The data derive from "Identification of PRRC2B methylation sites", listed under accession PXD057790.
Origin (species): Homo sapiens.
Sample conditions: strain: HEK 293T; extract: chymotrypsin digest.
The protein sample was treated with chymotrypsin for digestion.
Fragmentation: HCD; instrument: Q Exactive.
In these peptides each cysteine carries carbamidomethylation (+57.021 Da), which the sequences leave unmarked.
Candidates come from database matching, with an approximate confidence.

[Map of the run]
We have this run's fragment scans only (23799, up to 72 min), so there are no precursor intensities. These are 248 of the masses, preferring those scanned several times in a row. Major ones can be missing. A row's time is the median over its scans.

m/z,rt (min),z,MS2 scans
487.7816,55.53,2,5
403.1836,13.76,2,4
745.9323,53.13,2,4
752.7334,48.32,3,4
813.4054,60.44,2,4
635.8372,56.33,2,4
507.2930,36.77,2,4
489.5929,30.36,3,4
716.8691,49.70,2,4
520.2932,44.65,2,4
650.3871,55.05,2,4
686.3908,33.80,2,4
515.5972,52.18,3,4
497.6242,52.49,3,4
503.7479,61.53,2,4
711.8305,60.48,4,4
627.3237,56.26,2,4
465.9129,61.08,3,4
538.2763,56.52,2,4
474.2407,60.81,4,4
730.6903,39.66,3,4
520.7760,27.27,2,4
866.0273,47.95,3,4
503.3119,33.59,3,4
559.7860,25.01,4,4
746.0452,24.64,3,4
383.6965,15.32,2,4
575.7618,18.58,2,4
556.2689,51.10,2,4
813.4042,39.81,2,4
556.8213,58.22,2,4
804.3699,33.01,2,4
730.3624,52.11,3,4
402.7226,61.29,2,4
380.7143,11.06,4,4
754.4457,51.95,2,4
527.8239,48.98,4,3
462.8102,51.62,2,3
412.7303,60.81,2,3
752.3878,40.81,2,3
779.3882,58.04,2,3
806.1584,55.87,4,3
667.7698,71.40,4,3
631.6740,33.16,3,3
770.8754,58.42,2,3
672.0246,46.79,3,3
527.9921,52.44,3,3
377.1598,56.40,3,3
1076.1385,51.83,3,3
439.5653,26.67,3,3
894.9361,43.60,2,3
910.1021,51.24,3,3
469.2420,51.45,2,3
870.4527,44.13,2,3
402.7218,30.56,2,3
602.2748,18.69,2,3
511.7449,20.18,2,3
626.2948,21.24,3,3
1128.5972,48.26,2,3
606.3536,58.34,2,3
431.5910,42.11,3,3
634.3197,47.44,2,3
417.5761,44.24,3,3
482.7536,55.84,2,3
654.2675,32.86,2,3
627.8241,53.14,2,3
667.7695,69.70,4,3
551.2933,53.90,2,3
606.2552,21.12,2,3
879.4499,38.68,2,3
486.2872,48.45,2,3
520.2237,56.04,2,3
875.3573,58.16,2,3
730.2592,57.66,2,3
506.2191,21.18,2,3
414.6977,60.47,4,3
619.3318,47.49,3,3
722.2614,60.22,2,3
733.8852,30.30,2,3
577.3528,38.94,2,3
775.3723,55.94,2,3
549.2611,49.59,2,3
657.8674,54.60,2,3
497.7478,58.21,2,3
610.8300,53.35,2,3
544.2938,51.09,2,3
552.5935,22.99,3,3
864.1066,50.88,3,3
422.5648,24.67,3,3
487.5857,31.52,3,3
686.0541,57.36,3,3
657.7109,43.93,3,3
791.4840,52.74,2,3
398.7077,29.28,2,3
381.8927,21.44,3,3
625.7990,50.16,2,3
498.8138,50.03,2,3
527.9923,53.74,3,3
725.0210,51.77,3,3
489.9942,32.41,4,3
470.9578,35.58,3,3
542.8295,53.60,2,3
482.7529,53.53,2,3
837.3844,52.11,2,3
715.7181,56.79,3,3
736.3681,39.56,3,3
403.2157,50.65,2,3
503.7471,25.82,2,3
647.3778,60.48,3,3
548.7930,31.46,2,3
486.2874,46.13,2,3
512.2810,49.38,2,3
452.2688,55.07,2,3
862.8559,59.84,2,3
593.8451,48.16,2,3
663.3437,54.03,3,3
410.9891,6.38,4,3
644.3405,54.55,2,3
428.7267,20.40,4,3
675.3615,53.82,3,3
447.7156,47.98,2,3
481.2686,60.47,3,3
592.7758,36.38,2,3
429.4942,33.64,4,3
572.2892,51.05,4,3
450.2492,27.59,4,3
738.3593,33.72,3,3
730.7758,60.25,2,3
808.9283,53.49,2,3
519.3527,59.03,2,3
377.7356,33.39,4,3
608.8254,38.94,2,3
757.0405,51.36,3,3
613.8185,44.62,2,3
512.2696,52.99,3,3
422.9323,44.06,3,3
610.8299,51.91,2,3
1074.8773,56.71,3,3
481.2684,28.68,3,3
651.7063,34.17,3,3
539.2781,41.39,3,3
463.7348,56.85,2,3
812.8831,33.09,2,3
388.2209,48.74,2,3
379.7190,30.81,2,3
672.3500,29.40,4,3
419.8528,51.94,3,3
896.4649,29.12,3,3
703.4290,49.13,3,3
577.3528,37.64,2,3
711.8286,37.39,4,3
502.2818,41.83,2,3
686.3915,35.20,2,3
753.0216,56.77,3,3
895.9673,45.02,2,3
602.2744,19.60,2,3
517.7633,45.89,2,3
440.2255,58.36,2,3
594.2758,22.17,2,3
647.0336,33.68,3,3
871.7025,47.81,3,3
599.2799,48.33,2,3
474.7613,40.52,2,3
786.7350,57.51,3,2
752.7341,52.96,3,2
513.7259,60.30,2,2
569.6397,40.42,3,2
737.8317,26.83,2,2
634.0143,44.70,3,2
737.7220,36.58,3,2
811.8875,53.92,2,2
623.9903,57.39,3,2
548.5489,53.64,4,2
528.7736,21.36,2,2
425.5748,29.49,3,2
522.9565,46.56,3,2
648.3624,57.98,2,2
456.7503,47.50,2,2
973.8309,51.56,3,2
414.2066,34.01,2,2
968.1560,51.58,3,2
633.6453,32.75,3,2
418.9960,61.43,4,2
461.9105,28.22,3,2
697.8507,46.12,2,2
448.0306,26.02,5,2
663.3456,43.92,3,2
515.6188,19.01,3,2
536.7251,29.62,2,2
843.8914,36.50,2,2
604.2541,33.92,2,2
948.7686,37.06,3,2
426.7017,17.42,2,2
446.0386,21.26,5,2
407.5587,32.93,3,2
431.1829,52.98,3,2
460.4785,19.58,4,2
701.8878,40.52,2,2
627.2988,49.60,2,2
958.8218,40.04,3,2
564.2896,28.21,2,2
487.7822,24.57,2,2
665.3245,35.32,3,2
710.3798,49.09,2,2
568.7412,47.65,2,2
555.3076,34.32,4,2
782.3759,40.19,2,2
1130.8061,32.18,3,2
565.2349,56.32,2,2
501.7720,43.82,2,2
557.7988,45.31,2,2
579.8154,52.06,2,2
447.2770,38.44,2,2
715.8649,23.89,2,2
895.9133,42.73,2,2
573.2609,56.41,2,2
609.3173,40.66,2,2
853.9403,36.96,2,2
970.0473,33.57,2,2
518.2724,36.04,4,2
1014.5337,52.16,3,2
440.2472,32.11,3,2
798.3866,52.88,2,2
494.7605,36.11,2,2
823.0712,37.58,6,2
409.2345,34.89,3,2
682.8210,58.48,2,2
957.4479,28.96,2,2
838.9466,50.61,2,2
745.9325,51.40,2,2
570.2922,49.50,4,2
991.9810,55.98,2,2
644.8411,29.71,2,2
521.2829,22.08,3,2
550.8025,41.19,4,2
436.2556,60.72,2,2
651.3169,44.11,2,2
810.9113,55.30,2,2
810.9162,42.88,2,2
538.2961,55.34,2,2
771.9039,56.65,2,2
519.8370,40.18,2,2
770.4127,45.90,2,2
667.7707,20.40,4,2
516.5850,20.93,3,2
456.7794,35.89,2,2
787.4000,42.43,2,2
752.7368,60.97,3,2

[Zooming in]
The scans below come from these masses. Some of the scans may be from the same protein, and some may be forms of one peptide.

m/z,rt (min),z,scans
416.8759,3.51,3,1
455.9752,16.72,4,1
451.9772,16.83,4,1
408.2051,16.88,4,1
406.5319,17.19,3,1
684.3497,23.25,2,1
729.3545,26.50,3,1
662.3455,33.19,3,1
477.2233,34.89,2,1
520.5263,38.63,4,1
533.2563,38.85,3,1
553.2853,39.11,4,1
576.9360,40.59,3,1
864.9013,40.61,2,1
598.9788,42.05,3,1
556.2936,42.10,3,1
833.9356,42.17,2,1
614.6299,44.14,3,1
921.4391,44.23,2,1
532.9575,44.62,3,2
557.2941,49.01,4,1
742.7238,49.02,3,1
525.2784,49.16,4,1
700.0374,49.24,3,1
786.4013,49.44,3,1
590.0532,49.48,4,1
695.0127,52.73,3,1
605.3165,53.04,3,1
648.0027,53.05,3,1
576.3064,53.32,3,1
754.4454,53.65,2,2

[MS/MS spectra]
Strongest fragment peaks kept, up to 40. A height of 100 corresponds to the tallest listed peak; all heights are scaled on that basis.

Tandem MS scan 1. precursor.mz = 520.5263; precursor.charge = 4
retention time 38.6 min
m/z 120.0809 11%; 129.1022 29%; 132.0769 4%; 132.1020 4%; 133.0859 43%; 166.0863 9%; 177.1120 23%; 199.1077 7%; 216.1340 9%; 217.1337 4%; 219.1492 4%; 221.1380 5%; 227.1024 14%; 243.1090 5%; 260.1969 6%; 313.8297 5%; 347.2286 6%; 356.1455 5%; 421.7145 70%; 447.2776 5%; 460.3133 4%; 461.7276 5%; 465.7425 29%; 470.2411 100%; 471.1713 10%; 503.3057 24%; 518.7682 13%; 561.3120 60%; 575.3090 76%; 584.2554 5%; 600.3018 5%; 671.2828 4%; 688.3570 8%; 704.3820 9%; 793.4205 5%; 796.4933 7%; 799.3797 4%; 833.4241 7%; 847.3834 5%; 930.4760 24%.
Interpretation: QRQSRGEPPLPEEDLSKL
Confidence in the match: 99%
Also possible: none close
From: Eukaryotic translation initiation factor 3 subunit H (EIF3H, O15372)
Ions assigned: 132.1020 (y1+), 199.1077 (int(EP-CO)), 216.1340 (int(SK)), 227.1024 (int(EP)), 260.1969 (y2+), 313.8297 (b8+++), 347.2286 (y3+), 356.1455 (int(PEE)), 421.7145 (b7++), 460.3133 (y4+), 461.7276 (b8-NH3++), 465.7425 (y8++), 470.2411 (b8++), 471.1713 (int(PEED)), 518.7682 (b9++), 575.3090 (b10++), 584.2554 (int(PEEDL)), 671.2828 (int(PEEDLS)), 688.3570 (b12++), 704.3820 (y6+), 833.4241 (y7+), 930.4760 (y8+)

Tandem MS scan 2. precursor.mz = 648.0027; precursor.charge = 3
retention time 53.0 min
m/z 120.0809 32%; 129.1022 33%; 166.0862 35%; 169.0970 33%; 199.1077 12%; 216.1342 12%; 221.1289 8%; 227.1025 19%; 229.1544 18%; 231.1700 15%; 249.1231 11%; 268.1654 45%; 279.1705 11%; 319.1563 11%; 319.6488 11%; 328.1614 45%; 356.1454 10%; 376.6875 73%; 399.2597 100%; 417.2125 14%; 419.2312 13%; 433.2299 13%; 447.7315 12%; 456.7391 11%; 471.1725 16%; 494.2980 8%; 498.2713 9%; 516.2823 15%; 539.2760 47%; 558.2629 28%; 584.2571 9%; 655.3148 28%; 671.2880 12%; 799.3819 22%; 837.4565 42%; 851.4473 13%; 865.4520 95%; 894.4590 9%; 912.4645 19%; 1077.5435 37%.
Interpretation: QSRGEPPLPEEDLSKLF
Confidence in the match: 99%
Also possible: none close
From: Eukaryotic translation initiation factor 3 subunit H (EIF3H, O15372)
Ions assigned: 120.0809 (F immonium), 166.0862 (y1+), 199.1077 (int(EP-CO)), 216.1342 (int(SK)), 227.1025 (int(EP)), 279.1705 (y2+), 319.1563 (b6-H2O++), 319.6488 (b6-NH3++), 328.1614 (b6++), 356.1454 (int(PEE)), 376.6875 (b7++), 433.2299 (b8++), 471.1725 (int(PEED)), 494.2980 (y4+), 539.2760 (y9++), 558.2629 (b5+), 584.2571 (int(PEEDL)), 655.3148 (b6+), 671.2880 (int(PEEDLS)), 837.4565 (a8+), 851.4473 (y7+), 865.4520 (b8+), 1077.5435 (y9+)

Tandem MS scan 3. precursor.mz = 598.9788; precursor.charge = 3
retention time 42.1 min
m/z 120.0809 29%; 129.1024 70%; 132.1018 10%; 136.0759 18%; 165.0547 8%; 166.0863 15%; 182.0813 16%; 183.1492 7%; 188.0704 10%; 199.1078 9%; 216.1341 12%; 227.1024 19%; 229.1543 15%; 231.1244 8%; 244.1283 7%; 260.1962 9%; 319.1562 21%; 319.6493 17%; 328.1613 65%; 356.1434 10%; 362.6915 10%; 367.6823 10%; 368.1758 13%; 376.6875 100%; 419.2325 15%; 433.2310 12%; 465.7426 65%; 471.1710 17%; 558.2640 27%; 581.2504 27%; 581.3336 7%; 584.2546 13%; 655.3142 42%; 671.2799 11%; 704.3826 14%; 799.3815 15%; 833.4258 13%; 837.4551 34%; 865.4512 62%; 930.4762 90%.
Relative to scan 2, the neutral mass is about 147.07 Da lighter. Recurring here: that scan's b5+, b6+, b6++, b7++, b8+ and b8++. Moved by the same mass, divided by the ion's charge: that scan's y2+ to 132.1018 (y1+ here), y7+ to 704.3826 (y6+ here), y9+ to 930.4762 (y8+ here), y9++ to 465.7426 (y8++ here).
Interpretation: QSRGEPPLPEEDLSKL
Confidence in the match: 99%
Also possible: none close
From: Eukaryotic translation initiation factor 3 subunit H (EIF3H, O15372)
Ions assigned: 132.1018 (y1+), 199.1078 (int(EP-CO)), 216.1341 (int(SK)), 227.1024 (int(EP)), 260.1962 (y2+), 319.1562 (b6-H2O++), 319.6493 (b6-NH3++), 328.1613 (b6++), 356.1434 (int(PEE)), 367.6823 (b7-H2O++), 368.1758 (b7-NH3++), 376.6875 (b7++), 433.2310 (b8++), 465.7426 (y8++), 471.1710 (int(PEED)), 558.2640 (b5+), 584.2546 (int(PEEDL)), 655.3142 (b6+), 704.3826 (y6+), 833.4258 (y7+), 837.4551 (a8+), 865.4512 (b8+), 930.4762 (y8+)

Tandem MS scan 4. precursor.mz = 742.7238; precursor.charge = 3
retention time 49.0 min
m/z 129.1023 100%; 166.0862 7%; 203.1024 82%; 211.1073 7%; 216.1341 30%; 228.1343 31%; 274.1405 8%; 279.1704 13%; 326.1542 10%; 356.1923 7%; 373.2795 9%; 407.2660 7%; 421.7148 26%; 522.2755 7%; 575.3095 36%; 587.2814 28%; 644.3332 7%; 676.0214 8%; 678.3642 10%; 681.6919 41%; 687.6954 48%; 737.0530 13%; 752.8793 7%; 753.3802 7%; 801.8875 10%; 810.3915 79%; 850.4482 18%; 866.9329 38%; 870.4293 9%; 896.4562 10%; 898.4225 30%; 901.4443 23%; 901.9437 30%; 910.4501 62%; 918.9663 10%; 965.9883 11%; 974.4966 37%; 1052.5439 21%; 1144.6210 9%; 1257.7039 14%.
Compared with scan 1, the neutral mass is about 147.07 Da heavier. Shared peaks include that scan's b7++ and b10++. Moved by the same mass: scan 1's y1+ to 279.1704 (y2+ here), y2+ to 407.2660 (y3+ here).
Interpretation: QRQSRGEPPLPEEDLSKLF
Confidence in the match: 99%
Also possible: none close
From: Eukaryotic translation initiation factor 3 subunit H (EIF3H, O15372)
Ions assigned: 166.0862 (y1+), 216.1341 (int(SK)), 279.1704 (y2+), 407.2660 (y3+), 421.7148 (b7++), 575.3095 (b10++), 737.0530 (precursor-NH3+++), 752.8793 (b13++), 753.3802 (b13++ iso1), 810.3915 (b14++), 866.9329 (b15++), 901.4443 (b16-H2O++), 901.9437 (b16-NH3++), 910.4501 (b16++), 965.9883 (b17-NH3++), 974.4966 (b17++)

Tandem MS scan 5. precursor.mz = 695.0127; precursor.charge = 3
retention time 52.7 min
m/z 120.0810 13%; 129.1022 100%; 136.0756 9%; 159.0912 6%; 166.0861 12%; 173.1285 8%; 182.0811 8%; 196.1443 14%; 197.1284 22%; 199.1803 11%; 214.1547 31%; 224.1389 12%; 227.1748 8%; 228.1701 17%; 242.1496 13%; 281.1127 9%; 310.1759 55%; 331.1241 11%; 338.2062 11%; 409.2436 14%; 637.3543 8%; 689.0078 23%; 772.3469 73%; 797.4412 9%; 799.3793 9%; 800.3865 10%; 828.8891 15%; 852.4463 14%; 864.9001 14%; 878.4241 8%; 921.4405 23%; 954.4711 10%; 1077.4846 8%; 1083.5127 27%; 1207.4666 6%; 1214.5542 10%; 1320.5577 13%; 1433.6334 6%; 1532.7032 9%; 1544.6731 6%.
Interpretation: QLLMDRVDEMSQDIVKY
Confidence in the match: 99%
Also possible: none close
From: Eukaryotic translation initiation factor 3 subunit H (EIF3H, O15372)
Ions assigned: 136.0756 (Y immonium), 182.0811 (y1+), 199.1803 (int(LL-CO)), 214.1547 (a2+), 224.1389 (b2-H2O+), 227.1748 (int(LL)), 228.1701 (int(VK)), 242.1496 (b2+), 310.1759 (y2+), 331.1241 (int(SQD)), 338.2062 (b3-NH3+), 409.2436 (y3+), 637.3543 (y5+), 689.0078 (precursor-H2O+++), 772.3469 (b13-H2O++), 799.3793 (y13++), 828.8891 (b14-H2O++), 852.4463 (y7+), 864.9001 (y14++), 878.4241 (b15-H2O++), 921.4405 (y15++), 954.4711 (b8-NH3+), 1083.5127 (b9-NH3+), 1214.5542 (b10-NH3+), 1544.6731 (b13-NH3+)

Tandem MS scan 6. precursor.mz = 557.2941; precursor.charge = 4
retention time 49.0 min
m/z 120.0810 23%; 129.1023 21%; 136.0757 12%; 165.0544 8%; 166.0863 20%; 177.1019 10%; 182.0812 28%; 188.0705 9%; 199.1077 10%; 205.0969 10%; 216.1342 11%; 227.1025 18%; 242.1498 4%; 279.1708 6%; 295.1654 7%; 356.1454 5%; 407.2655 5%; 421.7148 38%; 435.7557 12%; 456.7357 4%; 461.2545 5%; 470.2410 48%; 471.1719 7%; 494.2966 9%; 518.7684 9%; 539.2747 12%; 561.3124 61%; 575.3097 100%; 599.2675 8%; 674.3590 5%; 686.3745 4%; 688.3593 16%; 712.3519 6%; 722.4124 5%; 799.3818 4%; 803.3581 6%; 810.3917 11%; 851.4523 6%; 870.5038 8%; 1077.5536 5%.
Same neutral mass as scan 4, at another charge and at about the same time. The peaks in common include that scan's b7++, b10++, b14++, y1+, y2+ and y3+.
Interpretation: QRQSRGEPPLPEEDLSKLF
Confidence in the match: 99%
Also possible: none close
From: Eukaryotic translation initiation factor 3 subunit H (EIF3H, O15372)
Ions assigned: 120.0810 (F immonium), 166.0863 (y1+), 199.1077 (int(EP-CO)), 216.1342 (int(SK)), 227.1025 (int(EP)), 279.1708 (y2+), 356.1454 (int(PEE)), 407.2655 (y3+), 421.7148 (b7++), 470.2410 (b8++), 471.1719 (int(PEED)), 494.2966 (y4+), 518.7684 (b9++), 539.2747 (y9++), 575.3097 (b10++), 688.3593 (b12++), 722.4124 (y6+), 810.3917 (b14++), 851.4523 (y7+), 1077.5536 (y9+)

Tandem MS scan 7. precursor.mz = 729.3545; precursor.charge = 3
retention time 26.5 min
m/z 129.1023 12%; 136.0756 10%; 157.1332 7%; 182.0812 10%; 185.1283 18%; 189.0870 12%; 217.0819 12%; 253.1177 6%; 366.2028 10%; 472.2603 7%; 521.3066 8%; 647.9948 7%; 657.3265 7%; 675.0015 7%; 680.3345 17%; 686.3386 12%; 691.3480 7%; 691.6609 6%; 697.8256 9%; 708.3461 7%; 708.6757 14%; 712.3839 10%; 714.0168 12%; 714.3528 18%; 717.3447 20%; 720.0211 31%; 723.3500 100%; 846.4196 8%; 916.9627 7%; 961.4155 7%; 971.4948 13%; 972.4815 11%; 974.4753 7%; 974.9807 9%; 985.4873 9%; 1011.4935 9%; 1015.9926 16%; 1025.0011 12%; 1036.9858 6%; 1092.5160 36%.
Interpretation: no reliable match

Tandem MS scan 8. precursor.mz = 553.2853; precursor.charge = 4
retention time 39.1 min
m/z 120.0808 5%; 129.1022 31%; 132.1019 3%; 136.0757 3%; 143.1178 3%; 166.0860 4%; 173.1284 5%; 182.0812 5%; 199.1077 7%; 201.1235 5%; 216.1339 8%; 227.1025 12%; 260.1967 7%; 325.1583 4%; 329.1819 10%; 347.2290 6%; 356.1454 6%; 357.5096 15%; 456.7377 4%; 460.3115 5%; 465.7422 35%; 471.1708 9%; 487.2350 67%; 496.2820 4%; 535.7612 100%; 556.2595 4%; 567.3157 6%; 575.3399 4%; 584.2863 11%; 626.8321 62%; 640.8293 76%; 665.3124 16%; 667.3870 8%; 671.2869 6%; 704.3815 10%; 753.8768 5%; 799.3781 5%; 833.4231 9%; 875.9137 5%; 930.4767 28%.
Against scan 1, this peptide measures about 131.04 Da heavier. Shared peaks include scan 1's y1+, y2+, y3+, y4+, y6+, y7+, y8+ and y8++. Moved by the same mass, divided by the ion's charge: scan 1's b7++ to 487.2350 (b8++ here), b8++ to 535.7612 (b9++ here), b8+++ to 357.5096 (b9+++ here), b9++ to 584.2863 (b10++ here), b10++ to 640.8293 (b11++ here).
Interpretation: MQRQSRGEPPLPEEDLSKL
Confidence in the match: 99%
Also possible: none close
From: Eukaryotic translation initiation factor 3 subunit H (EIF3H, O15372)
Ions assigned: 132.1019 (y1+), 173.1284 (int(LS-CO)), 199.1077 (int(EP-CO)), 201.1235 (int(LS)), 216.1339 (int(SK)), 227.1025 (int(EP)), 260.1967 (y2+), 325.1583 (b8+++), 347.2290 (y3+), 356.1454 (int(PEE)), 357.5096 (b9+++), 456.7377 (y8-H2O++), 460.3115 (y4+), 465.7422 (y8++), 471.1708 (int(PEED)), 487.2350 (b8++), 535.7612 (b9++), 575.3399 (y5+), 584.2863 (b10++), 640.8293 (b11++), 671.2869 (int(PEEDLS)), 704.3815 (y6+), 753.8768 (b13++), 833.4231 (y7+), 875.9137 (b15++), 930.4767 (y8+)

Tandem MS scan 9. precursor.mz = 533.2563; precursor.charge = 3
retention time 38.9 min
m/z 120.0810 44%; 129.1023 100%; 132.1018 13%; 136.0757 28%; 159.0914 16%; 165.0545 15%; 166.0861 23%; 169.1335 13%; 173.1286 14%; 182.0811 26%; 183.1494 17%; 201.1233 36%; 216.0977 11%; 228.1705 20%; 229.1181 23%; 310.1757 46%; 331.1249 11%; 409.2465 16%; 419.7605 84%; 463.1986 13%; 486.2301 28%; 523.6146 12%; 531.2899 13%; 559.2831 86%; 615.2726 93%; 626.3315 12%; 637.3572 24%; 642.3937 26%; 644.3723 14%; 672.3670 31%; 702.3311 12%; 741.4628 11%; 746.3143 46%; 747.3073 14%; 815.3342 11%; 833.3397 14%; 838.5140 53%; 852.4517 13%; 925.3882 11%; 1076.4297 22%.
Compared with scan 5, the neutral mass is about 485.27 Da lighter. Recurring here: scan 5's y1+, y2+, y3+, y5+ and y7+.
Interpretation: DRVDEMSQDIVKY
Confidence in the match: 99%
Also possible: none close
From: Eukaryotic translation initiation factor 3 subunit H (EIF3H, O15372)
Ions assigned: 136.0757 (Y immonium), 182.0811 (y1+), 310.1757 (y2+), 331.1249 (int(SQD)), 409.2465 (y3+), 486.2301 (b4+), 615.2726 (b5+), 637.3572 (y5+), 746.3143 (b6+), 815.3342 (b7-H2O+), 833.3397 (b7+), 852.4517 (y7+), 1076.4297 (b9+)

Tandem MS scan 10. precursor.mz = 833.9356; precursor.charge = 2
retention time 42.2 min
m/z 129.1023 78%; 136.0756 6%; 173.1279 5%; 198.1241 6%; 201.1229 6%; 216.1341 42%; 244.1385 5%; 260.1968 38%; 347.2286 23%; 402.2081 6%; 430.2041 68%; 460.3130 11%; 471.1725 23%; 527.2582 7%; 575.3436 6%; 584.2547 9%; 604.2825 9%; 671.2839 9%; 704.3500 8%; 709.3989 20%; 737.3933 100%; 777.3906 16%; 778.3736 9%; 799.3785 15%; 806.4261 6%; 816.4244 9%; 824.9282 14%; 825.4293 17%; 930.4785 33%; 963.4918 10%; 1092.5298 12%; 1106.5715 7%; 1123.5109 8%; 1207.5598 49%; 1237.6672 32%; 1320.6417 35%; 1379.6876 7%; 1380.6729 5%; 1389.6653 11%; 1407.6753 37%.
Relative to scan 3, the neutral mass is about 128.06 Da lighter. Shared peaks include that scan's y2+ and y8+. Shifted by that mass: that scan's b5+ to 430.2041 (b4+ here), b6+ to 527.2582 (b5+ here), b8+ to 737.3933 (b7+ here).
Interpretation: SRGEPPLPEEDLSKL
Confidence in the match: 99%
Also possible: none close
From: Eukaryotic translation initiation factor 3 subunit H (EIF3H, O15372)
Ions assigned: 173.1279 (int(LS-CO)), 198.1241 (int(SK-H2O)), 201.1229 (int(LS)), 216.1341 (int(SK)), 244.1385 (b2+), 260.1968 (y2+), 347.2286 (y3+), 402.2081 (a4+), 430.2041 (b4+), 460.3130 (y4+), 471.1725 (int(PEED)), 527.2582 (b5+), 575.3436 (y5+), 584.2547 (int(PEEDL)), 604.2825 (b11++), 671.2839 (int(PEEDLS)), 709.3989 (a7+), 737.3933 (b7+), 824.9282 (precursor-H2O++), 825.4293 (precursor-NH3++), 930.4785 (y8+), 963.4918 (b9+), 1092.5298 (b10+), 1207.5598 (b11+), 1237.6672 (y11+), 1320.6417 (b12+), 1379.6876 (a13+), 1389.6653 (b13-H2O+), 1407.6753 (b13+)

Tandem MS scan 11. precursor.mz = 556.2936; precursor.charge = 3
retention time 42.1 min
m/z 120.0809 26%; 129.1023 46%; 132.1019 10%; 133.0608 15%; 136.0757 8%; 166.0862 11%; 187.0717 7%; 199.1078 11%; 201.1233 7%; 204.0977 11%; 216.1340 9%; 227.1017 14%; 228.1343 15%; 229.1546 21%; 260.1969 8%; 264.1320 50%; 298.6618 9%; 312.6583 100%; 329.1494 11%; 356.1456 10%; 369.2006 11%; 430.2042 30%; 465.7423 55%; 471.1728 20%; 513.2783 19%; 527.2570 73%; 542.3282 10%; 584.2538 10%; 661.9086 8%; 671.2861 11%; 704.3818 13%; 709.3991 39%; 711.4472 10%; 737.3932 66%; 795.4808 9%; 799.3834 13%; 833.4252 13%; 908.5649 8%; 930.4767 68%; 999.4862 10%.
The same neutral mass as scan 10, in a different charge state and at about the same time. The peaks in common include that scan's b4+, b5+, b7+, y2+ and y8+.
Interpretation: SRGEPPLPEEDLSKL
Confidence in the match: 99%
Also possible: none close
From: Eukaryotic translation initiation factor 3 subunit H (EIF3H, O15372)
Ions assigned: 132.1019 (y1+), 187.0717 (int(GE)), 199.1078 (int(EP-CO)), 201.1233 (int(LS)), 216.1340 (int(SK)), 227.1017 (int(EP)), 260.1969 (y2+), 264.1320 (b5++), 312.6583 (b6++), 356.1456 (int(PEE)), 369.2006 (b7++), 430.2042 (b4+), 465.7423 (y8++), 471.1728 (int(PEED)), 513.2783 (y9-H2O++), 527.2570 (b5+), 584.2538 (int(PEEDL)), 671.2861 (int(PEEDLS)), 704.3818 (y6+), 709.3991 (a7+), 737.3932 (b7+), 833.4252 (y7+), 930.4767 (y8+)

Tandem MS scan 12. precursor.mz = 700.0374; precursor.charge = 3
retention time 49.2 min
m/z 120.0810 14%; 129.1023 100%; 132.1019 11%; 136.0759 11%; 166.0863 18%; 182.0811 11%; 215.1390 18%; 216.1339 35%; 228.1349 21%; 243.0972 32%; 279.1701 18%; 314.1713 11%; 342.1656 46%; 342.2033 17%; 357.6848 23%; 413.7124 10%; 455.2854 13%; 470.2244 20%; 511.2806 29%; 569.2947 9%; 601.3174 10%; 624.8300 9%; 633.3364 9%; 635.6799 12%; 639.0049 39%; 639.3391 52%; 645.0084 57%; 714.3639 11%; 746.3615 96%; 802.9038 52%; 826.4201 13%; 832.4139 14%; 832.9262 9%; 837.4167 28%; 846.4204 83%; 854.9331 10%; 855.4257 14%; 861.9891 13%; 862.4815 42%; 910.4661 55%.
Against scan 6, the neutral mass is about 128.06 Da lighter. The peaks in common include scan 6's y1+ and y2+. Moved by the same mass, divided by the ion's charge: that scan's b7++ to 357.6848 (b6++ here), b10++ to 511.2806 (b9++ here), b14++ to 746.3615 (b13++ here).
Interpretation: RQSRGEPPLPEEDLSKLF
Confidence in the match: 90%
Also possible: none close
From: Eukaryotic translation initiation factor 3 subunit H (EIF3H, O15372)
Ions assigned: 120.0810 (F immonium), 166.0863 (y1+), 216.1339 (int(SK)), 279.1701 (y2+), 357.6848 (b6++), 511.2806 (b9++), 714.3639 (b6+), 746.3615 (b13++), 802.9038 (b14++), 837.4167 (b15-H2O++), 846.4204 (b15++), 910.4661 (b16++)

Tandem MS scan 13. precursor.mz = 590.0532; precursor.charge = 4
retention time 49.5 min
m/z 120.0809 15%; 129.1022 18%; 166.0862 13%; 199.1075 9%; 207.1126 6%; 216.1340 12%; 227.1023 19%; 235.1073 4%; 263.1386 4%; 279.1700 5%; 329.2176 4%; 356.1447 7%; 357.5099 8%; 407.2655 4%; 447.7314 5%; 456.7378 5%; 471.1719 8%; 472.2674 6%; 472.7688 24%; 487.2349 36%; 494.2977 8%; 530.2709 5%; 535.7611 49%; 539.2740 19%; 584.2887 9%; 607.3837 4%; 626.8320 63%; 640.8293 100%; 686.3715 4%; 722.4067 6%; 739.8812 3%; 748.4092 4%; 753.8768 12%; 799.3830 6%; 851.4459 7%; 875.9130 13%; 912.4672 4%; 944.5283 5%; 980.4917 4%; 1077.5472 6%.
Against scan 4, the neutral mass is about 131.03 Da heavier. Recurring here: scan 4's y1+, y2+ and y3+. Shifted by that mass, divided by the ion's charge: scan 4's b7++ to 487.2349 (b8++ here), b10++ to 640.8293 (b11++ here), b14++ to 875.9130 (b15++ here).
Interpretation: MQRQSRGEPPLPEEDLSKLF
Confidence in the match: 99%
Also possible: none close
From: Eukaryotic translation initiation factor 3 subunit H (EIF3H, O15372)
Ions assigned: 120.0809 (F immonium), 166.0862 (y1+), 199.1075 (int(EP-CO)), 216.1340 (int(SK)), 227.1023 (int(EP)), 263.1386 (b6+++), 279.1700 (y2+), 329.2176 (int(LSK)), 356.1447 (int(PEE)), 357.5099 (b9+++), 407.2655 (y3+), 471.1719 (int(PEED)), 487.2349 (b8++), 494.2977 (y4+), 530.2709 (y9-H2O++), 535.7611 (b9++), 539.2740 (y9++), 584.2887 (b10++), 607.3837 (y5+), 640.8293 (b11++), 722.4067 (y6+), 753.8768 (b13++), 851.4459 (y7+), 875.9130 (b15++), 980.4917 (y8+), 1077.5472 (y9+)

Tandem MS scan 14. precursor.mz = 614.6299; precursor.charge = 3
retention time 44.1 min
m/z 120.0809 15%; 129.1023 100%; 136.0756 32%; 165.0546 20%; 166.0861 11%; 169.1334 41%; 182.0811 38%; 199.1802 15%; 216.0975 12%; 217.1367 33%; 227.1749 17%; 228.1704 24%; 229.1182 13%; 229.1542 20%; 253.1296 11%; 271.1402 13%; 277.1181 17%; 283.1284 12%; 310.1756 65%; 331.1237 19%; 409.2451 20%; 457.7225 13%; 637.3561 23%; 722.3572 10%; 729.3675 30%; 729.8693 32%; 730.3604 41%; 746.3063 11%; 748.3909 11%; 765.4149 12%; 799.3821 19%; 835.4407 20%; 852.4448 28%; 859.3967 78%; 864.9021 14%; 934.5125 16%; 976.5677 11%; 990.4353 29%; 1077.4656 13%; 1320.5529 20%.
Compared with scan 5, the neutral mass is about 241.15 Da lighter. The peaks in common include scan 5's y1+, y2+, y3+, y5+, y7+, y13++ and y14++.
Interpretation: LMDRVDEMSQDIVKY
Confidence in the match: 99%
Also possible: none close
From: Eukaryotic translation initiation factor 3 subunit H (EIF3H, O15372)
Ions assigned: 136.0756 (Y immonium), 182.0811 (y1+), 216.0975 (int(SQ)), 217.1367 (a2+), 228.1704 (int(VK)), 229.1182 (int(DI)), 310.1756 (y2+), 331.1237 (int(SQD)), 409.2451 (y3+), 637.3561 (y5+), 730.3604 (b6+), 748.3909 (y6-NH3+), 765.4149 (y6+), 799.3821 (y13++), 852.4448 (y7+), 859.3967 (b7+), 864.9021 (y14++), 990.4353 (b8+), 1077.4656 (b9+), 1320.5529 (b11+)

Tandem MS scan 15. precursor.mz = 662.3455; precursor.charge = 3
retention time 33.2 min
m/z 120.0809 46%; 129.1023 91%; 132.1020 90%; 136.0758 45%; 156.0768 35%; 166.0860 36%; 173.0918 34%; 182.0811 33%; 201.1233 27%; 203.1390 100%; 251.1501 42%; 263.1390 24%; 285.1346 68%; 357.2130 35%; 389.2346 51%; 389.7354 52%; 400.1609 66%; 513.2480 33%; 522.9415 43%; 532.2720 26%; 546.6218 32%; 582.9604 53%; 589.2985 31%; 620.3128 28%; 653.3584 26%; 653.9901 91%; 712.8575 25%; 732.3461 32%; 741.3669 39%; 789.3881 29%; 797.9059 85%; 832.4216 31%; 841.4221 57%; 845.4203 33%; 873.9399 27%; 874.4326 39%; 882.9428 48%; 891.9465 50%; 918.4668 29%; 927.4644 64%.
Interpretation: GFREGQGLGKHEQGLSTAL
Confidence in the match: 90%
Also possible: none close
From: Splicing factor 45 (RBM17, Q96I25)
Ions assigned: 120.0809 (F immonium), 132.1020 (y1+), 173.0918 (int(TA)), 201.1233 (int(LS)), 203.1390 (y2+), 712.8575 (b13++), 732.3461 (b7+), 741.3669 (b14++), 789.3881 (b15-NH3++), 797.9059 (b15++), 832.4216 (b16-H2O++), 841.4221 (b16++), 845.4203 (b8+), 882.9428 (b17-H2O++), 891.9465 (b17++), 918.4668 (b18-H2O++), 927.4644 (b18++)

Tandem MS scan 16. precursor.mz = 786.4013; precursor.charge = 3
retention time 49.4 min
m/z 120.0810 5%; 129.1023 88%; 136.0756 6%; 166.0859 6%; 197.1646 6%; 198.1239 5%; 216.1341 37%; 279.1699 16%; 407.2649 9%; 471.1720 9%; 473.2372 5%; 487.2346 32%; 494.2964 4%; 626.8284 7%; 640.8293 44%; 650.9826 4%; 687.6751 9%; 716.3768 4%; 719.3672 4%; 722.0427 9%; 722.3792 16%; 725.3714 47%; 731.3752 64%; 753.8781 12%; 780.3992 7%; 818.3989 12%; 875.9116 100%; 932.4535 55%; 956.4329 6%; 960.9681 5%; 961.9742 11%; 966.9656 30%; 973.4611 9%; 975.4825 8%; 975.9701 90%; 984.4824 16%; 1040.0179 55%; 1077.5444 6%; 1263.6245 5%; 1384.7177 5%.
Same neutral mass as scan 13, in a different charge state and at about the same time. The peaks in common include scan 13's b11++, b13++, b15++, y1+, y2+, y3+, y4+ and y9+.
Interpretation: MQRQSRGEPPLPEEDLSKLF
Confidence in the match: 90%
Also possible: none close
From: Eukaryotic translation initiation factor 3 subunit H (EIF3H, O15372)
Ions assigned: 120.0810 (F immonium), 166.0859 (y1+), 198.1239 (int(SK-H2O)), 216.1341 (int(SK)), 279.1699 (y2+), 407.2649 (y3+), 471.1720 (int(PEED)), 487.2346 (b8++), 494.2964 (y4+), 640.8293 (b11++), 753.8781 (b13++), 780.3992 (precursor-H2O+++), 818.3989 (b14++), 875.9116 (b15++), 932.4535 (b16++), 956.4329 (b8-NH3+), 966.9656 (b17-H2O++), 973.4611 (b8+), 975.9701 (b17++), 1040.0179 (b18++), 1077.5444 (y9+), 1263.6245 (b11-NH3+)

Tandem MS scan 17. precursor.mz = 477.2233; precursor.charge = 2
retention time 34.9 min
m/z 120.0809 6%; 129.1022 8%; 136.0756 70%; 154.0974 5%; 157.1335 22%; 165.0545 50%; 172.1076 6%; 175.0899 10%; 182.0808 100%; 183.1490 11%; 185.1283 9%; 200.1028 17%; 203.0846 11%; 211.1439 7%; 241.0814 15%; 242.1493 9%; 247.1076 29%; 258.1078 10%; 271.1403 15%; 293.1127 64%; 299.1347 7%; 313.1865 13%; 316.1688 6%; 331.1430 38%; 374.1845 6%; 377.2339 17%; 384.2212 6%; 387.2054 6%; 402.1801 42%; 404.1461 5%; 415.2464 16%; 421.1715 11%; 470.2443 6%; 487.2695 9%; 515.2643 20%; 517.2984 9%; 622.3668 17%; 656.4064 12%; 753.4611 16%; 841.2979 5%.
Interpretation: MAQALQEY
Confidence in the match: 99%
Also possible: none close
From: Eukaryotic translation initiation factor 3 subunit H (EIF3H, O15372)
Ions assigned: 136.0756 (Y immonium), 157.1335 (int(AL-CO)), 172.1076 (int(AQ-CO)), 175.0899 (a2+), 182.0808 (y1+), 185.1283 (int(AL)), 200.1028 (int(AQ)), 203.0846 (b2+), 242.1493 (int(LQ)), 258.1078 (int(QE)), 271.1403 (int(AQA)), 293.1127 (y2-H2O+), 313.1865 (int(QAL)), 331.1430 (b3+), 374.1845 (a4+), 384.2212 (int(AQAL)), 402.1801 (b4+), 421.1715 (y3-H2O+), 487.2695 (a5+), 515.2643 (b5+)

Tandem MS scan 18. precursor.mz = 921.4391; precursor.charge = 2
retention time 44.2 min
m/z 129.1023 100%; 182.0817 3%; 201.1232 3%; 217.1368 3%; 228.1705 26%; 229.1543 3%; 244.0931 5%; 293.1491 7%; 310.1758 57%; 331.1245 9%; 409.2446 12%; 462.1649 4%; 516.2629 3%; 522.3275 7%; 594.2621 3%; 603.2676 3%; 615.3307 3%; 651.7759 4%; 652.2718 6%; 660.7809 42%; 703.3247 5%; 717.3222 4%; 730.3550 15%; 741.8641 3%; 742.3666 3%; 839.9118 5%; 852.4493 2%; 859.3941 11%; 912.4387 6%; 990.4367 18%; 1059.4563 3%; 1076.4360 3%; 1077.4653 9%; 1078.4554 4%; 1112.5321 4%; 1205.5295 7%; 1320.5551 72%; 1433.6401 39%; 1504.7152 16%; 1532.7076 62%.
The same neutral mass as scan 14, in a different charge state and at about the same time. The peaks in common include scan 14's b7+, b8+, b9+, b11+, y1+, y2+, y3+ and y7+.
Interpretation: LMDRVDEMSQDIVKY
Confidence in the match: 99%
Also possible: none close
From: Eukaryotic translation initiation factor 3 subunit H (EIF3H, O15372)
Ions assigned: 182.0817 (y1+), 217.1368 (a2+), 228.1705 (int(VK)), 244.0931 (int(QD)), 293.1491 (y2-NH3+), 310.1758 (y2+), 331.1245 (int(SQD)), 409.2446 (y3+), 462.1649 (int(MSQD)), 516.2629 (b4+), 522.3275 (y4+), 594.2621 (b10-H2O++), 603.2676 (b10++), 615.3307 (b5+), 651.7759 (b11-H2O++), 652.2718 (b11-NH3++), 660.7809 (b11++), 717.3222 (b12++), 730.3550 (b6+), 741.8641 (y12++), 742.3666 (y12++ iso1), 852.4493 (y7+), 859.3941 (b7+), 912.4387 (precursor-H2O++), 990.4367 (b8+), 1059.4563 (b9-H2O+), 1077.4653 (b9+), 1112.5321 (y9+), 1205.5295 (b10+), 1320.5551 (b11+), 1433.6401 (b12+), 1504.7152 (a13+), 1532.7076 (b13+)

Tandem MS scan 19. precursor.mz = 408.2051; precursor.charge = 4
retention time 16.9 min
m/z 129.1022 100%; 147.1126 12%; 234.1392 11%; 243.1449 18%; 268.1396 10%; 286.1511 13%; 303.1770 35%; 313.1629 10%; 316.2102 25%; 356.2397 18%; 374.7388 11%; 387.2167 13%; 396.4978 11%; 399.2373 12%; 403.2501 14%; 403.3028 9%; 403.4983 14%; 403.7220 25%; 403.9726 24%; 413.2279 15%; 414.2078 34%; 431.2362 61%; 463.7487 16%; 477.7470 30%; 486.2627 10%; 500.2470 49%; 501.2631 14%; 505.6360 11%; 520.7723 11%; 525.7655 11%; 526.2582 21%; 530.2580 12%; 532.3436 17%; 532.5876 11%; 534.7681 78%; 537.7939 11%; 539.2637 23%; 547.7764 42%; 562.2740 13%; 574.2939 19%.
Interpretation: QQRRQQENMQRQ
Confidence in the match: 90%
Also possible: none close
From: Eukaryotic translation initiation factor 3 subunit H (EIF3H, O15372)
Ions assigned: 286.1511 (y2-NH3+), 303.1770 (y2+), 413.2279 (b3+), 414.2078 (y3-NH3+), 431.2362 (y3+), 477.7470 (b7++), 525.7655 (b8-H2O++), 526.2582 (b8-NH3++), 534.7681 (b8++), 562.2740 (y4+)

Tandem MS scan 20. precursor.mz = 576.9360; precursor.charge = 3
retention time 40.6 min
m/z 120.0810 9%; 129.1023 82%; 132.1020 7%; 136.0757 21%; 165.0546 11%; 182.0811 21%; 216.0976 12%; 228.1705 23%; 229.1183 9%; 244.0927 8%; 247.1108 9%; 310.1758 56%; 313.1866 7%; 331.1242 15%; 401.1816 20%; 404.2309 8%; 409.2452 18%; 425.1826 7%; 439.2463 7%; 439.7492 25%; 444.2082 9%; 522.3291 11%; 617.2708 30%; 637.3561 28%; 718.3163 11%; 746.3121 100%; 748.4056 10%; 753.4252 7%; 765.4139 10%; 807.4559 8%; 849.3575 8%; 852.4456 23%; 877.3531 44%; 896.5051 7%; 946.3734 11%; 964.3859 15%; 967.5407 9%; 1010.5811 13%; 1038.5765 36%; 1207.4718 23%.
Relative to scan 18, this peptide measures about 113.08 Da lighter. The peaks in common include that scan's y1+, y2+, y3+, y4+ and y7+. Shifted by that mass: scan 18's b6+ to 617.2708 (b5+ here), b7+ to 746.3121 (b6+ here), b8+ to 877.3531 (b7+ here), b9+ to 964.3859 (b8+ here), b11+ to 1207.4718 (b10+ here).
Interpretation: MDRVDEMSQDIVKY
Confidence in the match: 99%
Also possible: none close
From: Eukaryotic translation initiation factor 3 subunit H (EIF3H, O15372)
Ions assigned: 136.0757 (Y immonium), 182.0811 (y1+), 216.0976 (int(SQ)), 228.1705 (int(VK)), 229.1183 (int(DI)), 244.0927 (int(QD)), 310.1758 (y2+), 331.1242 (int(SQD)), 409.2452 (y3+), 444.2082 (int(SQDI)), 522.3291 (y4+), 617.2708 (b5+), 637.3561 (y5+), 718.3163 (a6+), 746.3121 (b6+), 765.4139 (y6+), 849.3575 (a7+), 852.4456 (y7+), 877.3531 (b7+), 946.3734 (b8-H2O+), 964.3859 (b8+), 1207.4718 (b10+)

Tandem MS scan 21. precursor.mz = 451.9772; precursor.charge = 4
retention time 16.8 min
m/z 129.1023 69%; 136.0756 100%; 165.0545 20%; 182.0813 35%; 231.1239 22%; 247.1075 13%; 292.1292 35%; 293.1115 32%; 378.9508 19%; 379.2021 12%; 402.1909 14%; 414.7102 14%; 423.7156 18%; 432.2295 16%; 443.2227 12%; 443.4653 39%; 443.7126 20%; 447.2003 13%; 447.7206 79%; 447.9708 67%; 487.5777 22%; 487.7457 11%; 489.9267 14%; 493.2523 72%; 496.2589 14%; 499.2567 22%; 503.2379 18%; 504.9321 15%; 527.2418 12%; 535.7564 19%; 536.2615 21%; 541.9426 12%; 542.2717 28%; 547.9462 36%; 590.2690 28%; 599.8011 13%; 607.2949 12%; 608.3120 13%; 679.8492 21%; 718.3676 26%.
Interpretation: MRNTSKQQQQKHQY
Confidence in the match: 99%
Also possible: none close
From: Eukaryotic translation initiation factor 3 subunit H (EIF3H, O15372)
Ions assigned: 136.0756 (Y immonium), 182.0813 (y1+), 292.1292 (y2-H2O+), 293.1115 (y2-NH3+), 402.1909 (b3+), 414.7102 (b7-H2O++), 423.7156 (b7++), 447.2003 (y3+), 447.7206 (precursor-NH3++++), 447.9708 (precursor-NH3++++ iso1), 487.7457 (b8++), 499.2567 (b12+++), 503.2379 (b4+), 535.7564 (y8-NH3++), 536.2615 (y8-NH3++ iso1), 541.9426 (b13+++), 590.2690 (b5+), 599.8011 (y9-NH3++), 607.2949 (b10-NH3++), 608.3120 (y9++), 679.8492 (b11++), 718.3676 (b6+)

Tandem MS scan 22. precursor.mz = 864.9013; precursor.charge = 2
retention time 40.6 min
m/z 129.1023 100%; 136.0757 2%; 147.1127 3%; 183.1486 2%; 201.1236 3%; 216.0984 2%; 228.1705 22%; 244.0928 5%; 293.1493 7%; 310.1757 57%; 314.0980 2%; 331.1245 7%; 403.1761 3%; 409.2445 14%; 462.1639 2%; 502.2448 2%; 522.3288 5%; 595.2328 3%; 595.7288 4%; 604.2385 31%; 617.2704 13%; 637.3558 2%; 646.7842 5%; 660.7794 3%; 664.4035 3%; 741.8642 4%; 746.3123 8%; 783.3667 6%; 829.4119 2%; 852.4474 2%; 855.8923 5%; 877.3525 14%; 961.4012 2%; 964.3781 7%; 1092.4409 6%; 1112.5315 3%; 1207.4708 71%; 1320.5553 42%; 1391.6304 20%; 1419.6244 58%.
The same neutral mass as scan 20, in a different charge state and at about the same time. Recurring here: that scan's b7+, b8+, b10+, y2+, y3+, y4+, y5+ and y7+.
Interpretation: MDRVDEMSQDIVKY
Confidence in the match: 99%
Also possible: none close
From: Eukaryotic translation initiation factor 3 subunit H (EIF3H, O15372)
Ions assigned: 136.0757 (Y immonium), 216.0984 (int(SQ)), 228.1705 (int(VK)), 244.0928 (int(QD)), 293.1493 (y2-NH3+), 310.1757 (y2+), 331.1245 (int(SQD)), 403.1761 (b3+), 409.2445 (y3+), 462.1639 (int(MSQD)), 502.2448 (b4+), 522.3288 (y4+), 595.2328 (b10-H2O++), 595.7288 (b10-NH3++), 604.2385 (b10++), 617.2704 (b5+), 637.3558 (y5+), 660.7794 (b11++), 741.8642 (y12++), 746.3123 (b6+), 852.4474 (y7+), 855.8923 (precursor-H2O++), 877.3525 (b7+), 964.3781 (b8+), 1092.4409 (b9+), 1112.5315 (y9+), 1207.4708 (b10+), 1320.5553 (b11+), 1391.6304 (a12+), 1419.6244 (b12+)

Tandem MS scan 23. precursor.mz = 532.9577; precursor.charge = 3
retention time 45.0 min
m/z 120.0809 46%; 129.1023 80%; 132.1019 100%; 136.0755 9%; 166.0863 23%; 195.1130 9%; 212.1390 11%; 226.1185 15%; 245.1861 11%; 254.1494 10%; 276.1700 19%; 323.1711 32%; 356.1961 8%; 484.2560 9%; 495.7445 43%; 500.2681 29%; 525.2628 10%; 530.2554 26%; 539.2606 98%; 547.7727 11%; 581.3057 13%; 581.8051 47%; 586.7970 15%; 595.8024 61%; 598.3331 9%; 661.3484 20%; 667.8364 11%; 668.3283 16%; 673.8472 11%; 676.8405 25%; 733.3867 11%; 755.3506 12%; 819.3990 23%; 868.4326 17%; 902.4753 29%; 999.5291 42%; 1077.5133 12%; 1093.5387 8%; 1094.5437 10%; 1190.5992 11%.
Interpretation: FKPPQPPARMDSLL
Confidence in the match: 90%
Also possible: none close
From: Eukaryotic translation initiation factor 3 subunit H (EIF3H, O15372)
Ions assigned: 120.0809 (F immonium), 132.1019 (y1+), 245.1861 (y2+), 276.1700 (b2+), 323.1711 (int(PPQ)), 356.1961 (b3-NH3+), 500.2681 (y9++), 581.3057 (b5-NH3+), 598.3331 (b5+), 661.3484 (y12++), 667.8364 (b12-H2O++), 668.3283 (b12-NH3++), 676.8405 (b12++), 733.3867 (b13++), 902.4753 (y8+), 999.5291 (y9+)

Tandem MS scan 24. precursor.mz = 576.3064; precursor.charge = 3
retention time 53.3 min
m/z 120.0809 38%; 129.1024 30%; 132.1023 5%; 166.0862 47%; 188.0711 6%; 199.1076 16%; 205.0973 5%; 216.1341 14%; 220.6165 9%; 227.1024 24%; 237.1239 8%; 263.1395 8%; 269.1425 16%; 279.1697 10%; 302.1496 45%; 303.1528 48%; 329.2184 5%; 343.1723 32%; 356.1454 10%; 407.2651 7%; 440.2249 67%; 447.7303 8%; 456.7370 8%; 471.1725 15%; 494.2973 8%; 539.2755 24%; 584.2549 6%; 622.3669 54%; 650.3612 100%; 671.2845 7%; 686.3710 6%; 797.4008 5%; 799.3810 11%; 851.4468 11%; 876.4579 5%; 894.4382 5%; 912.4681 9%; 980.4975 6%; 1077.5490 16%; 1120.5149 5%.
Against scan 2, the neutral mass is about 215.09 Da lighter. The peaks in common include scan 2's y1+, y2+, y4+, y7+, y9+ and y9++. Moved by the same mass, divided by the ion's charge: scan 2's b5+ to 343.1723 (b3+ here), b6+ to 440.2249 (b4+ here), b6++ to 220.6165 (b4++ here), b7++ to 269.1425 (b5++ here), b8+ to 650.3612 (b6+ here).
Interpretation: RGEPPLPEEDLSKLF
Confidence in the match: 99%
Also possible: none close
From: Eukaryotic translation initiation factor 3 subunit H (EIF3H, O15372)
Ions assigned: 120.0809 (F immonium), 166.0862 (y1+), 199.1076 (int(EP-CO)), 216.1341 (int(SK)), 220.6165 (b4++), 227.1024 (int(EP)), 269.1425 (b5++), 279.1697 (y2+), 329.2184 (int(LSK)), 343.1723 (b3+), 356.1454 (int(PEE)), 407.2651 (y3+), 440.2249 (b4+), 471.1725 (int(PEED)), 494.2973 (y4+), 539.2755 (y9++), 584.2549 (int(PEEDL)), 622.3669 (a6+), 650.3612 (b6+), 671.2845 (int(PEEDLS)), 851.4468 (y7+), 876.4579 (b8+), 980.4975 (y8+), 1077.5490 (y9+)

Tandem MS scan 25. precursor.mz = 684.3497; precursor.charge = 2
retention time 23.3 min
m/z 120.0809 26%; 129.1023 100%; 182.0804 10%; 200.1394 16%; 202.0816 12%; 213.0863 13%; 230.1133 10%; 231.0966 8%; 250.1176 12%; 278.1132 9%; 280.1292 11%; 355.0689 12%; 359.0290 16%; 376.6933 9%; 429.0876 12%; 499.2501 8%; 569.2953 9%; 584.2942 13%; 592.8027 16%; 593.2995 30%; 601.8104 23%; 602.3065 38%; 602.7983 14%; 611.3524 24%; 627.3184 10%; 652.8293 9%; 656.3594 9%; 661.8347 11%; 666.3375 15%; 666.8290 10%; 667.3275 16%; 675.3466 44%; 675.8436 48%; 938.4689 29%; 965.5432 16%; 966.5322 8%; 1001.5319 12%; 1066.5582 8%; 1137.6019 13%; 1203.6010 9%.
Interpretation: ETAKSRVTQSNF
Confidence in the match: 99%
Also possible: none close
From: Non-selective voltage-gated ion channel VDAC1 (VDAC1, P21796)
Ions assigned: 120.0809 (F immonium), 200.1394 (int(AK)), 202.0816 (int(SN)), 213.0863 (b2-H2O+), 230.1133 (int(TQ)), 231.0966 (b2+), 280.1292 (y2+), 499.2501 (b5-H2O+), 569.2953 (y10++), 592.8027 (b11-H2O++), 593.2995 (b11-NH3++), 601.8104 (b11++), 675.3466 (precursor-H2O++), 675.8436 (precursor-NH3++), 938.4689 (y8+), 1001.5319 (b9+), 1066.5582 (y9+), 1137.6019 (y10+)

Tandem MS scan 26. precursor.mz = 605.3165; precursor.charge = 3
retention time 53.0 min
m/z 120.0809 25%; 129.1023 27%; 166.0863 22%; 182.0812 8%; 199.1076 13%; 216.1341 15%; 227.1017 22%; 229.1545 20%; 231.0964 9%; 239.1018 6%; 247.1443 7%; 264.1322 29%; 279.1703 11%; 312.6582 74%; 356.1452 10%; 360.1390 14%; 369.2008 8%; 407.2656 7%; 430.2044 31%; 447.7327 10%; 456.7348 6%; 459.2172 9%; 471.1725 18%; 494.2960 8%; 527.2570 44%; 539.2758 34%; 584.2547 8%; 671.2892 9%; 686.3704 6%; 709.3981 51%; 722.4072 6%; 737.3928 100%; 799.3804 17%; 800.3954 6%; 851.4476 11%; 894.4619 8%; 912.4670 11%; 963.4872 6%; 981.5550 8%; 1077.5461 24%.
Compared with scan 24, the neutral mass is about 87.03 Da heavier. Recurring here: that scan's y1+, y2+, y3+, y4+, y7+, y9+ and y9++. Moved by the same mass, divided by the ion's charge: scan 24's b3+ to 430.2044 (b4+ here), b4+ to 527.2570 (b5+ here), b4++ to 264.1322 (b5++ here), b5++ to 312.6582 (b6++ here), b6+ to 737.3928 (b7+ here).
Interpretation: SRGEPPLPEEDLSKLF
Confidence in the match: 99%
Also possible: none close
From: Eukaryotic translation initiation factor 3 subunit H (EIF3H, O15372)
Ions assigned: 120.0809 (F immonium), 166.0863 (y1+), 199.1076 (int(EP-CO)), 216.1341 (int(SK)), 227.1017 (int(EP)), 264.1322 (b5++), 279.1703 (y2+), 312.6582 (b6++), 356.1452 (int(PEE)), 369.2008 (b7++), 407.2656 (y3+), 430.2044 (b4+), 471.1725 (int(PEED)), 494.2960 (y4+), 527.2570 (b5+), 539.2758 (y9++), 584.2547 (int(PEEDL)), 671.2892 (int(PEEDLS)), 709.3981 (a7+), 722.4072 (y6+), 737.3928 (b7+), 851.4476 (y7+), 963.4872 (b9+), 1077.5461 (y9+)

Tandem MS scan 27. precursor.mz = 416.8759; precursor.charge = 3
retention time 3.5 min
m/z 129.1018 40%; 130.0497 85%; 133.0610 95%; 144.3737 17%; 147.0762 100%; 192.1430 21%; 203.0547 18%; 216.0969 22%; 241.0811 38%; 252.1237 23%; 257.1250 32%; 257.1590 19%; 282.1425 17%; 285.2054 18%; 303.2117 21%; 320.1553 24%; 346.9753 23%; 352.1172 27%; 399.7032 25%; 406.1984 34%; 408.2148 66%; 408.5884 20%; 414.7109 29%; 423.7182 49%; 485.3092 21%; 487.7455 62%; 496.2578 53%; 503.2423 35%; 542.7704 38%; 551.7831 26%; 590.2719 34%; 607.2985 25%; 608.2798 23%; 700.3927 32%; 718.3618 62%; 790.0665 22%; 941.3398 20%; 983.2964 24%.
Against scan 21, the neutral mass is about 556.27 Da lighter. The peaks in common include scan 21's b4+, b5+, b6+, b7++ and b8++.
Interpretation: MRNTSKQQQQ
Confidence in the match: 99%
Also possible: none close
From: Eukaryotic translation initiation factor 3 subunit H (EIF3H, O15372)
Ions assigned: 130.0497 (y1-NH3+), 147.0762 (y1+), 216.0969 (int(NT)), 252.1237 (b4++), 257.1250 (y2-H2O+), 257.1590 (int(KQ)), 414.7109 (b7-H2O++), 423.7182 (b7++), 487.7455 (b8++), 503.2423 (b4+), 542.7704 (b9-H2O++), 551.7831 (b9++), 590.2719 (b5+), 718.3618 (b6+)

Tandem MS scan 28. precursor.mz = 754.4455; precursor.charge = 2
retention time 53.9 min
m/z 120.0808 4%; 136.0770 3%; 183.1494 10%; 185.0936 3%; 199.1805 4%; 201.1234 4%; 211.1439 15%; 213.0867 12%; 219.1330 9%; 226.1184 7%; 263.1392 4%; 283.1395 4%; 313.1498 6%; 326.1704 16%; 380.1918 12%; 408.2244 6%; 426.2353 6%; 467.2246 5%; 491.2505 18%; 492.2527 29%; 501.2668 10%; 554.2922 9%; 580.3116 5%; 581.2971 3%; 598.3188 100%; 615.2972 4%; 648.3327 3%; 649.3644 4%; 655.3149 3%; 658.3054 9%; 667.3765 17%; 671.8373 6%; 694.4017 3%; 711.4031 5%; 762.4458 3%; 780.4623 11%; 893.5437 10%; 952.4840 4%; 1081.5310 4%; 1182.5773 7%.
Interpretation: unidentified

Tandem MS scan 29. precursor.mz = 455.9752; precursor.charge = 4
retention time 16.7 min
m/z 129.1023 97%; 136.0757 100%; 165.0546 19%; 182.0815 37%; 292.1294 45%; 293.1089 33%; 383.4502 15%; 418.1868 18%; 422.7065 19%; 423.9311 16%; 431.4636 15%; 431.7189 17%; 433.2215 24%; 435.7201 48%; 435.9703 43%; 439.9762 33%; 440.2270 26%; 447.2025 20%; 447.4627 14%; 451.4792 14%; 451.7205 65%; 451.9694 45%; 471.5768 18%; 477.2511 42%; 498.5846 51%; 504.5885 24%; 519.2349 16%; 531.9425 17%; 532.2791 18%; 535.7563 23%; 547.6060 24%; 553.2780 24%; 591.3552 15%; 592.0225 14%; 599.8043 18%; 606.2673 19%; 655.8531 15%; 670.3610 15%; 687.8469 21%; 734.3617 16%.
Against scan 21, the neutral mass is about 15.99 Da heavier. Shared peaks include that scan's y1+ and y3+. Moved by the same mass, divided by the ion's charge: that scan's b3+ to 418.1868, b4+ to 519.2349, b5+ to 606.2673, b6+ to 734.3617, b7++ to 431.7189.
Interpretation: M[Oxidation]RNTSKQQQQKHQY
Confidence in the match: 99%
Also possible: none close
From: Eukaryotic translation initiation factor 3 subunit H (EIF3H, O15372)
Ions assigned: 136.0757 (Y immonium), 182.0815 (y1+), 292.1294 (y2-H2O+), 418.1868 (b3+), 422.7065 (b7-H2O++), 431.7189 (b7++), 439.9762 (precursor-CH4SO++++), 440.2270 (precursor-CH4SO++++ iso1), 447.2025 (y3+), 451.7205 (precursor-NH3++++), 451.9694 (precursor-NH3++++ iso1), 504.5885 (b12+++), 519.2349 (b4+), 535.7563 (y8-NH3++), 599.8043 (y9-NH3++), 606.2673 (b5+), 670.3610 (b6-CH4SO+), 687.8469 (b11++), 734.3617 (b6+)

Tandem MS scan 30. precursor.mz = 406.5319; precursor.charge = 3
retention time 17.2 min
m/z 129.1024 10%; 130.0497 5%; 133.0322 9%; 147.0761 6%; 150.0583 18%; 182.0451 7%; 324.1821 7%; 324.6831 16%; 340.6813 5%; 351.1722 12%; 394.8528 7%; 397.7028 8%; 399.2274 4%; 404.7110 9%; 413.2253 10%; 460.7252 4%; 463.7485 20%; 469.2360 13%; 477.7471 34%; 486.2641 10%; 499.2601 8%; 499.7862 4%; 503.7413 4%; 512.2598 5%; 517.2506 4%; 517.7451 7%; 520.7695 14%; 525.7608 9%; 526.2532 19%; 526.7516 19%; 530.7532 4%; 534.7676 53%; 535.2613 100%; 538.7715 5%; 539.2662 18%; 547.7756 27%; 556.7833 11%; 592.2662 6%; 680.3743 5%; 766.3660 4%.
Compared with scan 19, this peptide measures about 412.22 Da lighter. Recurring here: scan 19's b3+, b7++ and b8++. Moved by the same mass: that scan's y4+ to 150.0583 (y1+ here).
Interpretation: QQRRQQENM
Confidence in the match: 75%
Also possible: none close
From: Eukaryotic translation initiation factor 3 subunit H (EIF3H, O15372), if the peptide is right
Ions assigned: 150.0583 (y1+), 340.6813 (b5-NH3++), 404.7110 (b6-NH3++), 413.2253 (b3+), 469.2360 (b7-NH3++), 477.7471 (b7++), 525.7608 (b8-H2O++), 526.2532 (b8-NH3++), 526.7516 (b8-NH3++ iso1), 534.7676 (b8++)

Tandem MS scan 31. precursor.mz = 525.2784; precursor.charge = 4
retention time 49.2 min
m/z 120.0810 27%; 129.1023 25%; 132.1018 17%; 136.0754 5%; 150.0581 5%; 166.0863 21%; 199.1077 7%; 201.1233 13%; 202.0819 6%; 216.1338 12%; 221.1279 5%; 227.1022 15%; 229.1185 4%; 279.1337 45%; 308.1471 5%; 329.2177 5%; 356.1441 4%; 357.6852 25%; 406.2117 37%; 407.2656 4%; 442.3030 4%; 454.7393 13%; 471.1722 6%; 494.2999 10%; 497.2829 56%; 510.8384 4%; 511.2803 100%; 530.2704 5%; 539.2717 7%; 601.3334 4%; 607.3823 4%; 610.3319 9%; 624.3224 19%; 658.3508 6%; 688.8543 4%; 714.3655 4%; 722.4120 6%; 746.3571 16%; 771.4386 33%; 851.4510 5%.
Same neutral mass as scan 12, in a different charge state and at about the same time. Recurring here: scan 12's b6+, b6++, b9++, b13++ and y1+.
Interpretation: RQSRGEPPLPEEDLSKLF
Confidence in the match: 99%
Also possible: none close
From: Eukaryotic translation initiation factor 3 subunit H (EIF3H, O15372)
Ions assigned: 120.0810 (F immonium), 166.0863 (y1+), 199.1077 (int(EP-CO)), 201.1233 (int(LS)), 216.1338 (int(SK)), 227.1022 (int(EP)), 229.1185 (int(DL)), 329.2177 (int(LSK)), 356.1441 (int(PEE)), 357.6852 (b6++), 406.2117 (b7++), 407.2656 (y3+), 442.3030 (int(LSKL)), 454.7393 (b8++), 471.1722 (int(PEED)), 494.2999 (y4+), 511.2803 (b9++), 530.2704 (y9-H2O++), 539.2717 (y9++), 607.3823 (y5+), 624.3224 (b11++), 688.8543 (b12++), 714.3655 (b6+), 722.4120 (y6+), 746.3571 (b13++), 851.4510 (y7+)

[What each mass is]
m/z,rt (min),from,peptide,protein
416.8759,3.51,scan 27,MRNTSKQQQQ,EIF3H
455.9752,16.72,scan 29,M[Oxidation]RNTSKQQQQKHQY,EIF3H
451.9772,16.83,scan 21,MRNTSKQQQQKHQY,EIF3H
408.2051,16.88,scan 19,QQRRQQENMQRQ,EIF3H
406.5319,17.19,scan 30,QQRRQQENM (uncertain),"EIF3H, if the peptide is right"
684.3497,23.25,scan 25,ETAKSRVTQSNF,VDAC1
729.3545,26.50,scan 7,not assigned,-
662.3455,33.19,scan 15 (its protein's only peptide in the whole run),GFREGQGLGKHEQGLSTAL,RBM17 (rests on one peptide)
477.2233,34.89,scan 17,MAQALQEY,EIF3H
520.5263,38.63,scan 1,QRQSRGEPPLPEEDLSKL,EIF3H
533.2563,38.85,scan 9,DRVDEMSQDIVKY,EIF3H
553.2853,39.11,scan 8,MQRQSRGEPPLPEEDLSKL,EIF3H
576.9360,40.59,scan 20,MDRVDEMSQDIVKY,EIF3H
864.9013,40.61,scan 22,MDRVDEMSQDIVKY,EIF3H
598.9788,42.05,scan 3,QSRGEPPLPEEDLSKL,EIF3H
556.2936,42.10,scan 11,SRGEPPLPEEDLSKL,EIF3H
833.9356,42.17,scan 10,SRGEPPLPEEDLSKL,EIF3H
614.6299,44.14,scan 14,LMDRVDEMSQDIVKY,EIF3H
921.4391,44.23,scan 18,LMDRVDEMSQDIVKY,EIF3H
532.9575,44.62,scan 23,FKPPQPPARMDSLL,EIF3H
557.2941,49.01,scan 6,QRQSRGEPPLPEEDLSKLF,EIF3H
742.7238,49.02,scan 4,QRQSRGEPPLPEEDLSKLF,EIF3H
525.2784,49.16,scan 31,RQSRGEPPLPEEDLSKLF,EIF3H
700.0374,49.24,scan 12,RQSRGEPPLPEEDLSKLF,EIF3H
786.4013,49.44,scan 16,MQRQSRGEPPLPEEDLSKLF,EIF3H
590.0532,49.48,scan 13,MQRQSRGEPPLPEEDLSKLF,EIF3H
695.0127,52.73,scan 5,QLLMDRVDEMSQDIVKY,EIF3H
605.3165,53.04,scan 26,SRGEPPLPEEDLSKLF,EIF3H
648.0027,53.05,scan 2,QSRGEPPLPEEDLSKLF,EIF3H
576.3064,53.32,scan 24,RGEPPLPEEDLSKLF,EIF3H
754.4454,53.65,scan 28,not assigned,-

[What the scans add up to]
- Scans 1, 2, 3, 4, 5, 6, 8, 9, 10, 11, 12, 13, 14, 16, 17, 18, 19, 20, 21, 22, 23, 24, 26, 27, 29 and 31: 19 peptides of Eukaryotic translation initiation factor 3 subunit H (EIF3H, O15372). These scans cover residues 244-260, 264-318 and 343-350 of its 352 residues. Scan 30 may belong here too.